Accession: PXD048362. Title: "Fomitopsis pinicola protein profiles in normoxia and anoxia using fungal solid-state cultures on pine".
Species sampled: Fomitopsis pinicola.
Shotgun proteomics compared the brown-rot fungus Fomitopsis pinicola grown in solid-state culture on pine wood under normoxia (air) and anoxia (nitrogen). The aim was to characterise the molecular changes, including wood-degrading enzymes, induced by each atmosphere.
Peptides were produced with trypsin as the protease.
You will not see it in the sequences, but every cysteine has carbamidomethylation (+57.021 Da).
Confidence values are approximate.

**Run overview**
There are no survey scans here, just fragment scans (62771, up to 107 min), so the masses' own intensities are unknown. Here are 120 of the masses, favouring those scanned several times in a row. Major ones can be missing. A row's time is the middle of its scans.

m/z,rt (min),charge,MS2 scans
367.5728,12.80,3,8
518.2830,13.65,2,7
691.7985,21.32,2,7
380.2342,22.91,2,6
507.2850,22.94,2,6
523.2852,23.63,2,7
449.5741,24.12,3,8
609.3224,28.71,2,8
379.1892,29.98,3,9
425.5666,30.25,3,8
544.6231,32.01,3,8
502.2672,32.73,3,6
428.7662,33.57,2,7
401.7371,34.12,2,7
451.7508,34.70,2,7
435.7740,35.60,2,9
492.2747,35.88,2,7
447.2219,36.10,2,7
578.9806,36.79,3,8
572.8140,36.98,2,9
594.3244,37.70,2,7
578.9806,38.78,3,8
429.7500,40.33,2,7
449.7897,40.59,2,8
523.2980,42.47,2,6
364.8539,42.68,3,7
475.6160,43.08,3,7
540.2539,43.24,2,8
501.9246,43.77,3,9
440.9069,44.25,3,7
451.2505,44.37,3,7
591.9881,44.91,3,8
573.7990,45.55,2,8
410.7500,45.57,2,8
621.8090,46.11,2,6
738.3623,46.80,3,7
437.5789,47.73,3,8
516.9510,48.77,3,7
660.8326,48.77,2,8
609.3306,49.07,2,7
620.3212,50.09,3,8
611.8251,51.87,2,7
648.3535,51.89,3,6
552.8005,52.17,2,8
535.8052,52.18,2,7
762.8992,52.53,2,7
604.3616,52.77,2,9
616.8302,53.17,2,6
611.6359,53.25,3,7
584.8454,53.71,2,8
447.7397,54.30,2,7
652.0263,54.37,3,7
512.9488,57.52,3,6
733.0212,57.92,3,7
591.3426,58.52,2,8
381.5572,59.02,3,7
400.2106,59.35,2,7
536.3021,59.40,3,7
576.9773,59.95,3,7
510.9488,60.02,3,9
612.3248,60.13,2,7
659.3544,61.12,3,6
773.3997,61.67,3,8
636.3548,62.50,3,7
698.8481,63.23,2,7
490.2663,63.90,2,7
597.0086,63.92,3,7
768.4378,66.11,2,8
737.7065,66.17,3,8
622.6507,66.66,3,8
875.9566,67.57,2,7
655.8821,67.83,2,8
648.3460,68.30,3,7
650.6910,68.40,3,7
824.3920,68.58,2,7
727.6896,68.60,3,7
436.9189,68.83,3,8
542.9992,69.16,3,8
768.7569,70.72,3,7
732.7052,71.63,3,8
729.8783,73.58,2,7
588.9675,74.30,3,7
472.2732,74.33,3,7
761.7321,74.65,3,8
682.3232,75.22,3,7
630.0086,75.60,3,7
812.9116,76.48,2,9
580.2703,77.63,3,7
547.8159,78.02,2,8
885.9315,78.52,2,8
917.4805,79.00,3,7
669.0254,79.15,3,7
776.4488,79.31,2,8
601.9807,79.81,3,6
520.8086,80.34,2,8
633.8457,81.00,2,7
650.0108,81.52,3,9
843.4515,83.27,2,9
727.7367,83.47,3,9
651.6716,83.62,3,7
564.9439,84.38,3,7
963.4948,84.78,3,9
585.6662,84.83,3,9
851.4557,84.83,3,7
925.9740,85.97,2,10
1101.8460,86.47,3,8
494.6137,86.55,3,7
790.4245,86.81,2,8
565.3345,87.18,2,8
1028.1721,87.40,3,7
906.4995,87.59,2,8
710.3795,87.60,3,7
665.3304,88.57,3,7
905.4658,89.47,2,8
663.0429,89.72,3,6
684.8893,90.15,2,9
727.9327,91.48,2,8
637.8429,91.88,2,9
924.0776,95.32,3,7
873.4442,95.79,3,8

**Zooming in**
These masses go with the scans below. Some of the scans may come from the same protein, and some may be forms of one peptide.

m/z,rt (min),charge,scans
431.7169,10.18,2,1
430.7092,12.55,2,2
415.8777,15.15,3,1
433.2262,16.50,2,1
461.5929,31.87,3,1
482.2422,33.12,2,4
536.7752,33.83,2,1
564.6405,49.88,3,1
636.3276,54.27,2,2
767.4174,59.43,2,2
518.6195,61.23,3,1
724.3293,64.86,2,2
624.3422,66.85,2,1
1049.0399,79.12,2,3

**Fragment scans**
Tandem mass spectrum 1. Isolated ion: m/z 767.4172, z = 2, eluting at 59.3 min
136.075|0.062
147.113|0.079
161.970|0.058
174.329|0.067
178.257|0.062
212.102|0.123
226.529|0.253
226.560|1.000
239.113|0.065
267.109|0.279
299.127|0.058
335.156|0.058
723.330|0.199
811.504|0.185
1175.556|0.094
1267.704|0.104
Explained peaks:
  147.11 y_1
  239.11 a_2
  267.11 b_2
  723.33 b_6
  811.50 y_7
  1175.56 b_10
  1267.70 y_11
Likeliest peptide: HEELDVPNLQVIK, strong
Protein: 40S ribosomal protein S10 (DAEQUDRAFT_712700, A0A165PAV8, Daedalea quercina)

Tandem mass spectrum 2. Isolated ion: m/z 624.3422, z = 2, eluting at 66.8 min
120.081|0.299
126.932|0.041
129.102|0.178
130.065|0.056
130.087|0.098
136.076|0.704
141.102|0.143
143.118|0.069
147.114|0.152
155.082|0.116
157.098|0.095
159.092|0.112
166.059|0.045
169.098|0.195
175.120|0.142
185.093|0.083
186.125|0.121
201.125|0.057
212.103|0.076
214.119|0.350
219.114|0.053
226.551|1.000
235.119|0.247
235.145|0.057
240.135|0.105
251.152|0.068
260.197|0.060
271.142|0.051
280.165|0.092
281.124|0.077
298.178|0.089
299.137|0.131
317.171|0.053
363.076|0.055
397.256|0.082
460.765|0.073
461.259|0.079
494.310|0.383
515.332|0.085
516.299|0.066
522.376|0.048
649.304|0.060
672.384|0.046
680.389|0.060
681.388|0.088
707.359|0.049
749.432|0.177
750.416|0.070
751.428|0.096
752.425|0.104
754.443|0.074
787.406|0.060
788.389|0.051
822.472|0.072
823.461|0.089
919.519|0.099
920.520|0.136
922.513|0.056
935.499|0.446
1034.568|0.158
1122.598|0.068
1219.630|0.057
Explained peaks:
  136.08 imm Y
  175.12 y_1
  186.13 a_2
  214.12 b_2
  271.14 internal-NVG
  515.33 y_5
  749.43 y_7
  935.50 y_9
  1034.57 y_10
Likeliest peptide: VNVGEYAGLLGR, strong
Protein: Electron transfer flavoprotein-ubiquinone oxidoreductase (FOMPIDRAFT_136473, S8DRY2, Fomitopsis schrenkii)

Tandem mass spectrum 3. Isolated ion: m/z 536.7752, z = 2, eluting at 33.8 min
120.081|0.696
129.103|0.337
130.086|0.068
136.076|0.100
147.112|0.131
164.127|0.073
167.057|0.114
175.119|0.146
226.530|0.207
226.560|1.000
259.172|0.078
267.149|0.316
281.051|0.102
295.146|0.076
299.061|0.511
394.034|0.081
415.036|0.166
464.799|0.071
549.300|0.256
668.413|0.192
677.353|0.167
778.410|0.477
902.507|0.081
Explained peaks:
  120.08 imm F
  175.12 y_1
  267.15 a_2
  295.15 b_2
  549.30 y_5
  677.35 y_6
  778.41 y_7
Likeliest peptide: FFTQSSSIR, strong
Protein: Electron transfer flavoprotein-ubiquinone oxidoreductase (FOMPIDRAFT_136473, S8DRY2, Fomitopsis schrenkii)

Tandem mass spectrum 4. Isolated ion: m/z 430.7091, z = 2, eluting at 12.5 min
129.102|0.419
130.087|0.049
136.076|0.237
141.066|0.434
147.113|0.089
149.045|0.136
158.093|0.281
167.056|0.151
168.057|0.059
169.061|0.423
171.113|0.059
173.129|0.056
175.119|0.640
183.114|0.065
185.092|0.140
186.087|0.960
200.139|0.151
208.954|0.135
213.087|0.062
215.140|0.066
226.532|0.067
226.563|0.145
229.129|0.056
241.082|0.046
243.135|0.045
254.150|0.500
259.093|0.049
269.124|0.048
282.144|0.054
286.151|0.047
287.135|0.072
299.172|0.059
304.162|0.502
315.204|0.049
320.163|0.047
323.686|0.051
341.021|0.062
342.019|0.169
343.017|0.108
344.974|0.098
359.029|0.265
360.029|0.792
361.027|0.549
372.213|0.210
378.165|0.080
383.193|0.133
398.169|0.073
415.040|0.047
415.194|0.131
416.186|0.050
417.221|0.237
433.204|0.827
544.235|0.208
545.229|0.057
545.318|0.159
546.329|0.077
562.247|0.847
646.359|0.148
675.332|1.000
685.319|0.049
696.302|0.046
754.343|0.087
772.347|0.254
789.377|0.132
Explained peaks:
  158.09 a_2
  169.06 b_2-17
  175.12 y_1
  186.09 b_2
  215.14 internal-LE-28
  241.08 internal-EE-18
  243.14 internal-LE
  259.09 internal-EE
  282.14 b_3-17
  286.15 y_2-18
  287.14 y_2-17
  299.17 b_3
  304.16 y_2
  415.19 y_3-18
  433.20 y_3
  544.24 y_4-18
  562.25 y_4
  675.33 y_5
  772.35 y_6-17
  789.38 y_6
Likeliest peptide: ANLEEER, very strong
Protein: Major facilitator superfamily (MFS) profile domain-containing protein (FOMPIDRAFT_1021676, S8EPE4, Fomitopsis schrenkii)

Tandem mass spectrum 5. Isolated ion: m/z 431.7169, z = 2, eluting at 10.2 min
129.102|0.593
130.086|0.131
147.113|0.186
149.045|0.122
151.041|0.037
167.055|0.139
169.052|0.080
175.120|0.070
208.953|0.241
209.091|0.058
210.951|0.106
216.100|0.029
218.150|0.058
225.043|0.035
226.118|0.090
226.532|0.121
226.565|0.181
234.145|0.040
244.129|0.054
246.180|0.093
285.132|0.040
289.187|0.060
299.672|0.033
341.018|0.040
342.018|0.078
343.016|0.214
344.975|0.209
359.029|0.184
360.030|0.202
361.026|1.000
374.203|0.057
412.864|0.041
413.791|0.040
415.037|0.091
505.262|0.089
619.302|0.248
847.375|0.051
Explained peaks:
  129.10 y_1-18
  130.09 y_1-17
  147.11 y_1
  218.15 y_2
  226.12 b_2-18
  244.13 b_2
  289.19 y_3
  374.20 y_7^2+
  505.26 y_5
  619.30 y_6
Likeliest peptide: DKNTDAAK, strong
Protein: Major facilitator superfamily (MFS) profile domain-containing protein (FOMPIDRAFT_1021676, S8EPE4, Fomitopsis schrenkii)

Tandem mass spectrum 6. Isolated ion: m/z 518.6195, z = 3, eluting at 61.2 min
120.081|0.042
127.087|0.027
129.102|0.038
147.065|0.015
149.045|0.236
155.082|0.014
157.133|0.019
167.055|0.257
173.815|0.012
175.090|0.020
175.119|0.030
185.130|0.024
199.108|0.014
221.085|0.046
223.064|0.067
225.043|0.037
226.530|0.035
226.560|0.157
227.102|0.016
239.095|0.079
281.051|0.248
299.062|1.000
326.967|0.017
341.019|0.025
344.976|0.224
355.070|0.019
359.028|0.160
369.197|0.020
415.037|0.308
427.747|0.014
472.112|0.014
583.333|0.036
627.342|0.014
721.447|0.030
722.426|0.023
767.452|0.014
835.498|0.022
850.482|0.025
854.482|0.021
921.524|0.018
Explained peaks:
  120.08 imm F
  175.12 y_1
  369.20 y_3
  427.75 y_8^2+
  583.33 y_5
  767.45 y_7
  854.48 y_8
Likeliest peptide: LGPEFGVSAITLHGR, strong
Protein: tRNA-dihydrouridine(47) synthase [NAD(P)(+)] (FOMPIDRAFT_1026661, S8DNW5, Fomitopsis schrenkii)

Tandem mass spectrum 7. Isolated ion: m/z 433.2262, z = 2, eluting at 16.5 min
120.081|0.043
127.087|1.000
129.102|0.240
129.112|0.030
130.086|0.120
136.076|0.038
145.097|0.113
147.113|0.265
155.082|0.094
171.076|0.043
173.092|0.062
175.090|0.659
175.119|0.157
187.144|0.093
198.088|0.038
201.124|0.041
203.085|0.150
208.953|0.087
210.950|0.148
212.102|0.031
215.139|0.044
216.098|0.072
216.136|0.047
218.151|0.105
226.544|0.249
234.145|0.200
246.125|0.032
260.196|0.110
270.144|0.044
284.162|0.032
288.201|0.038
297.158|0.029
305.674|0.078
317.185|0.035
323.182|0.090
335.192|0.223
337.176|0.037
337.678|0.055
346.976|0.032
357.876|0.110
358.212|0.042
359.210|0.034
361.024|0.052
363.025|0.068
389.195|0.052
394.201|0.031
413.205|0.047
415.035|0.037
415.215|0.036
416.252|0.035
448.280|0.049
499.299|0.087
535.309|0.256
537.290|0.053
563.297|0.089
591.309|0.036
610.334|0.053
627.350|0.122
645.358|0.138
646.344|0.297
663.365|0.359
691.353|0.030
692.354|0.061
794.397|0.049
Explained peaks:
  129.10 y_1-18
  130.09 y_1-17
  147.11 y_1
  175.09 a_2
  187.14 internal-LT-28
  198.09 internal-QS-18
  201.12 internal-SL
  203.09 b_2
  215.14 internal-LT
  216.10 internal-QS
  216.14 y_2-18
  234.15 y_2
  317.19 y_3-18
  323.18 y_6-18^2+
  335.19 y_3
  389.20 y_7-17^2+
  448.28 y_4
  535.31 y_5
  645.36 y_6-18
  646.34 y_6-17
  663.37 y_6
Likeliest peptide: AMQSLTSK, very strong
Protein: 40S ribosomal protein S10 (DAEQUDRAFT_712700, A0A165PAV8, Daedalea quercina)

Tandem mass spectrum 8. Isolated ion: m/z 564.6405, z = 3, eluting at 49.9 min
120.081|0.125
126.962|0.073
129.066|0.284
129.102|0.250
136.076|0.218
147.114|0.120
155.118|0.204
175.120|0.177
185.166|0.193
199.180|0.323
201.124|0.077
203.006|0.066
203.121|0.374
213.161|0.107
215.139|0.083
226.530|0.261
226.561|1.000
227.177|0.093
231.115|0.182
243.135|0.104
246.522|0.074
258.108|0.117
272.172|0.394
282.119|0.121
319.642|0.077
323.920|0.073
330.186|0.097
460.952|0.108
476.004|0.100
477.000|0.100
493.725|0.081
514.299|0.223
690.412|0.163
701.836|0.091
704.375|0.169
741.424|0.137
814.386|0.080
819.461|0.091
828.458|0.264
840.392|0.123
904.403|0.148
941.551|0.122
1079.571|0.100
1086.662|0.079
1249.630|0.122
Explained peaks:
  129.07 b_2
  175.12 y_1
  258.11 b_3
  272.17 y_2
  282.12 internal-GSH
  514.30 y_4
  741.42 y_7
  828.46 y_8
  941.55 y_9
Likeliest peptide: GAEVGSHILSGAVIEPR, very strong
Protein: Electron transfer flavoprotein-ubiquinone oxidoreductase (FOMPIDRAFT_136473, S8DRY2, Fomitopsis schrenkii)

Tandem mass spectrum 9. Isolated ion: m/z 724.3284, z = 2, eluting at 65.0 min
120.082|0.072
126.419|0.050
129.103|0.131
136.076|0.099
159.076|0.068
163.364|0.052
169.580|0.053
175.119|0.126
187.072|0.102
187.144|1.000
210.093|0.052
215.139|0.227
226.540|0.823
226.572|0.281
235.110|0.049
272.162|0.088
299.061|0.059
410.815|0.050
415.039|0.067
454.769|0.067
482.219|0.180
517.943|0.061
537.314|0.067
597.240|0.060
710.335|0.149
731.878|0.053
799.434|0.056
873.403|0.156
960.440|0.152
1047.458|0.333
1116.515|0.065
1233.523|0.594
Explained peaks:
  120.08 imm F
  136.08 imm Y
  159.08 internal-GE-28
  175.12 y_1
  187.07 internal-GE
  187.14 a_2
  215.14 b_2
  272.16 b_3
  482.22 y_3
  597.24 y_4
  710.34 y_5
  873.40 y_6
  960.44 y_7
  1047.46 y_8
  1233.52 y_10
Likeliest peptide: TLGESSYLDCFR, very strong
Protein: Major facilitator superfamily (MFS) profile domain-containing protein (FOMPIDRAFT_1021676, S8EPE4, Fomitopsis schrenkii)

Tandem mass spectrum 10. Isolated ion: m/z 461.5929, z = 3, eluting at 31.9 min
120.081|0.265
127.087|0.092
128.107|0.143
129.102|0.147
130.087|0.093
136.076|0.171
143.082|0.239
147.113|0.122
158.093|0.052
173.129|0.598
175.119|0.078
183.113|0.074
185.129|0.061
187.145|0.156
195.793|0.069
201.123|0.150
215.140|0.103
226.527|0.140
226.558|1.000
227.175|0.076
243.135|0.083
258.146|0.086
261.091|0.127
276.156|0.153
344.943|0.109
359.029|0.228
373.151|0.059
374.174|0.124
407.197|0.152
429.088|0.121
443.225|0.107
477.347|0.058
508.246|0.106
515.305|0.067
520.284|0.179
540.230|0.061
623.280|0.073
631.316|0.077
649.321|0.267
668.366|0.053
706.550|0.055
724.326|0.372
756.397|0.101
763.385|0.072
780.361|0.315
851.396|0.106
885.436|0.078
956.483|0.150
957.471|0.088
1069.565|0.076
Explained peaks:
  129.10 y_1-18
  130.09 y_1-17
  147.11 y_1
  173.13 a_2
  183.11 b_2-18
  201.12 b_2
  258.15 internal-GSL
  443.23 y_9^2+
  756.40 y_8
  885.44 y_9
  956.48 y_10
  1069.57 y_11
Likeliest peptide: VTLLAEGAHGSLSK, strong
Protein: Electron transfer flavoprotein-ubiquinone oxidoreductase (FOMPIDRAFT_136473, S8DRY2, Fomitopsis schrenkii)

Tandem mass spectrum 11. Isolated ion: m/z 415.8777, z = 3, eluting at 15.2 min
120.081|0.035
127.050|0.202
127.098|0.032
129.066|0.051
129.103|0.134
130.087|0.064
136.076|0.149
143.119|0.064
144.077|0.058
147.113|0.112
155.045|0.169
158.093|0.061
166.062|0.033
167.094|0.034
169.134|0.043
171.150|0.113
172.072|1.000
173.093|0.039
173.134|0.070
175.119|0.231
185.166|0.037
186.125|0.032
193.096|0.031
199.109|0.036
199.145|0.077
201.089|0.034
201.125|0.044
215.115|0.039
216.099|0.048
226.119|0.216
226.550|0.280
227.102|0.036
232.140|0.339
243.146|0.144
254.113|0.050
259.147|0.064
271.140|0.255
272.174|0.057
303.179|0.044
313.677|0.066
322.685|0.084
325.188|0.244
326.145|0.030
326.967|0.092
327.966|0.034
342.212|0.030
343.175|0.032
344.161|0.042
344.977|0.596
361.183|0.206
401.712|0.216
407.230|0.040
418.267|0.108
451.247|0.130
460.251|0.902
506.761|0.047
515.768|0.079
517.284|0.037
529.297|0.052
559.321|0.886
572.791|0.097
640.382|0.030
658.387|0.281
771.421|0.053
Explained peaks:
  158.09 y_1-17
  175.12 y_1
  215.12 y_2-17
  216.10 b_2
  232.14 y_2
  259.15 y_4^2+
  343.18 y_3-18
  344.16 y_3-17
  361.18 y_3
  401.71 y_7^2+
  451.25 y_8^2+
  506.76 y_9-18^2+
  515.77 y_9^2+
  517.28 y_4
  572.79 y_10^2+
Likeliest peptide: TNEVGLDREGR, weak / TNEVGIDREGR, weak
The I/L forms fit the peaks equally well.
Protein: Electron transfer flavoprotein-ubiquinone oxidoreductase (FOMPIDRAFT_136473, S8DRY2, Fomitopsis schrenkii)
Apparently also in the isolation window: GNVVVEGR/2 at m/z 415.23, with b_2 172.07, b_3 271.14, y_4 460.25, y_5 559.32, y_6 658.39

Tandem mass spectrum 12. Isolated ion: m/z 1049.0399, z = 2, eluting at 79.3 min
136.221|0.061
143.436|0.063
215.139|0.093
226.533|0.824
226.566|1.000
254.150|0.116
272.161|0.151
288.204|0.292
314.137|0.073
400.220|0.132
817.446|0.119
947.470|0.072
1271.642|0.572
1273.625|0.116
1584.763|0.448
Explained peaks:
  215.14 b_2
  254.15 b_3-18
  272.16 b_3
  288.20 y_2
  314.14 internal-PTD
  400.22 internal-TGLQ
  817.45 y_7
  1271.64 y_11
  1584.76 y_14
Likeliest peptide: LTGLQPTDPEVETELADIR, strong
Protein: Major facilitator superfamily (MFS) profile domain-containing protein (FOMPIDRAFT_1021676, S8EPE4, Fomitopsis schrenkii)

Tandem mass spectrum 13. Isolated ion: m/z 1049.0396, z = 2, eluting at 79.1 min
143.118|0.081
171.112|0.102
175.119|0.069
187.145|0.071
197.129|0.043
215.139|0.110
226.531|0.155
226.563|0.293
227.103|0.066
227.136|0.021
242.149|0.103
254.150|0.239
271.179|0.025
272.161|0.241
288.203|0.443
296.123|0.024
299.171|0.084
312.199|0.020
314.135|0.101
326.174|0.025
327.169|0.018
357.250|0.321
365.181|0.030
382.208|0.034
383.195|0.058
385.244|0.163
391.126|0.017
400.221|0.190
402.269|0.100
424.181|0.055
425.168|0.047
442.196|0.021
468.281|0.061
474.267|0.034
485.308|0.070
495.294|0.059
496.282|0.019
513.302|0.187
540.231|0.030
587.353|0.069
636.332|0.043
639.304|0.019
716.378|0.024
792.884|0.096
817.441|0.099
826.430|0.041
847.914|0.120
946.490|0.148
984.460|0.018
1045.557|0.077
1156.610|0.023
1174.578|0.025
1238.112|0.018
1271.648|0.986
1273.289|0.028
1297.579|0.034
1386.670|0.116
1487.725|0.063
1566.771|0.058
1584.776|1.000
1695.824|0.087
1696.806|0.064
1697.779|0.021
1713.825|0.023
The same precursor as scan 12 and at about the same time. The peaks in common include scan 12's b_2, b_3, y_2, y_7, y_11 and y_14.
Explained peaks:
  143.12 internal-GL-28
  171.11 internal-GL
  175.12 y_1
  187.15 a_2
  197.13 b_2-18
  215.14 b_2
  227.10 internal-PE
  242.15 internal-LQ
  254.15 b_3-18
  271.18 y_2-17
  272.16 b_3
  288.20 y_2
  296.12 internal-PTD-18
  299.17 internal-GLQ
  314.14 internal-PTD
  326.17 internal-PEV
  327.17 internal-QPT
  357.25 a_4
  385.24 b_4
  400.22 internal-TGLQ
  442.20 internal-QPTD
  474.27 y_4
  485.31 a_5
  495.29 b_5-18
  513.30 b_5
  540.23 internal-PTDPE
  587.35 y_5
  636.33 y_11^2+
  792.88 y_14^2+
  817.44 y_7
  826.43 b_8
  847.91 y_15-18^2+
  946.49 y_8
  1045.56 y_9
  1271.65 y_11
  1386.67 y_12
  1487.73 y_13
  1566.77 y_14-18
  1584.78 y_14
Likeliest peptide: LTGLQPTDPEVETELADIR, very strong
Protein: Major facilitator superfamily (MFS) profile domain-containing protein (FOMPIDRAFT_1021676, S8EPE4, Fomitopsis schrenkii)

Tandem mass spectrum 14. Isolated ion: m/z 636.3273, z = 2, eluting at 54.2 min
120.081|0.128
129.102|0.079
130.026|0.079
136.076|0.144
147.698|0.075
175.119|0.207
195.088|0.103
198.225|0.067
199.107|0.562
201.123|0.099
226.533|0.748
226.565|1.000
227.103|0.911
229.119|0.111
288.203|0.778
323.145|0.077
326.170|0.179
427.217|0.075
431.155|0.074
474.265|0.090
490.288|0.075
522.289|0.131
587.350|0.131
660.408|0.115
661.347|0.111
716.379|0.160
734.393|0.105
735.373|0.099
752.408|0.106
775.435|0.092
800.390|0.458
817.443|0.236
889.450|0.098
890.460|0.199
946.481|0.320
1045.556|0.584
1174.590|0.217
Against scan 13, the neutral mass is about 825.42 Da lighter. The peaks in common include that scan's y_1, y_2, y_4, y_5, y_7, y_8 and y_9.
Explained peaks:
  175.12 y_1
  199.11 a_2
  201.12 internal-EV-28
  227.10 b_2
  229.12 internal-EV
  288.20 y_2
  326.17 b_3
  474.27 y_4
  587.35 y_5
  817.44 y_7
  946.48 y_8
  1045.56 y_9
  1174.59 y_10
Likeliest peptide: PEVETELADIR, very strong
Protein: Major facilitator superfamily (MFS) profile domain-containing protein (FOMPIDRAFT_1021676, S8EPE4, Fomitopsis schrenkii)

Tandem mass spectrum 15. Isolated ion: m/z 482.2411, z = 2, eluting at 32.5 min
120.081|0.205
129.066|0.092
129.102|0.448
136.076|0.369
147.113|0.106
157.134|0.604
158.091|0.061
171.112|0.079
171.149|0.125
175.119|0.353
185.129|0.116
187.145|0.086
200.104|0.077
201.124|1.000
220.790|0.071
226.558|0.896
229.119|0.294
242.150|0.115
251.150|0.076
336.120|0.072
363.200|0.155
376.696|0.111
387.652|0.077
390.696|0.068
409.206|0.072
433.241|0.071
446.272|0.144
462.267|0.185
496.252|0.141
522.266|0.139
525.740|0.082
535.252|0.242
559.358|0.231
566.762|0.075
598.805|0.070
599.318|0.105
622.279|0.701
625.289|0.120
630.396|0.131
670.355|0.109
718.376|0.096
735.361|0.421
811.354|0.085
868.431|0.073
Explained peaks:
  158.09 y_1-17
  175.12 y_1
  201.12 a_2
  229.12 b_2
  363.20 y_3
  535.25 y_5
  622.28 y_6
  735.36 y_7
Likeliest peptide: DLLSGDSTR, strong
Protein: Electron transfer flavoprotein-ubiquinone oxidoreductase (FOMPIDRAFT_136473, S8DRY2, Fomitopsis schrenkii)

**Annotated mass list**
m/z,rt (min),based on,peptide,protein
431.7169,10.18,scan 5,DKNTDAAK,Major facilitator superfamily (MFS) profile domain-containing protein (S8EPE4)
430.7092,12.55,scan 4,ANLEEER,Major facilitator superfamily (MFS) profile domain-containing protein (S8EPE4)
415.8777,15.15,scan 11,TNEVGLDREGR (I or L uncertain),Electron transfer flavoprotein-ubiquinone oxidoreductase (S8DRY2)
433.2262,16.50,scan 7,AMQSLTSK,40S ribosomal protein S10 (A0A165PAV8)
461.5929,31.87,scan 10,VTLLAEGAHGSLSK,Electron transfer flavoprotein-ubiquinone oxidoreductase (S8DRY2)
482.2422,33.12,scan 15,DLLSGDSTR,Electron transfer flavoprotein-ubiquinone oxidoreductase (S8DRY2)
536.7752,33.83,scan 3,FFTQSSSIR,Electron transfer flavoprotein-ubiquinone oxidoreductase (S8DRY2)
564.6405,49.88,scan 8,GAEVGSHILSGAVIEPR,Electron transfer flavoprotein-ubiquinone oxidoreductase (S8DRY2)
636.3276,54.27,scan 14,PEVETELADIR,Major facilitator superfamily (MFS) profile domain-containing protein (S8EPE4)
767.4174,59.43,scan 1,HEELDVPNLQVIK,40S ribosomal protein S10 (A0A165PAV8)
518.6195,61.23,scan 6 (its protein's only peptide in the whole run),LGPEFGVSAITLHGR,tRNA-dihydrouridine(47) synthase [NAD(P)(+)] (S8DNW5) (rests on one peptide)
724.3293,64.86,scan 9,TLGESSYLDCFR,Major facilitator superfamily (MFS) profile domain-containing protein (S8EPE4)
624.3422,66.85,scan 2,VNVGEYAGLLGR,Electron transfer flavoprotein-ubiquinone oxidoreductase (S8DRY2)
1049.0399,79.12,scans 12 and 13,LTGLQPTDPEVETELADIR,Major facilitator superfamily (MFS) profile domain-containing protein (S8EPE4)

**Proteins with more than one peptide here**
- Scans 1 and 7: 2 peptides of 40S ribosomal protein S10 (DAEQUDRAFT_712700, A0A165PAV8, Daedalea quercina). These scans cover residues 32-52 of its 145 residues.
- Scans 2, 3, 8, 10, 11 and 15: 6 peptides of Electron transfer flavoprotein-ubiquinone oxidoreductase (FOMPIDRAFT_136473, S8DRY2, Fomitopsis schrenkii). These scans cover residues 78-94, 122-130, 188-198, 213-226, 321-329 and 524-535 of its 606 residues.
- Scans 4, 5, 9, 12, 13 and 14: 5 peptides of Major facilitator superfamily (MFS) profile domain-containing protein (FOMPIDRAFT_1021676, S8EPE4, Fomitopsis schrenkii). These scans cover residues 232-239 and 244-281 of its 533 residues.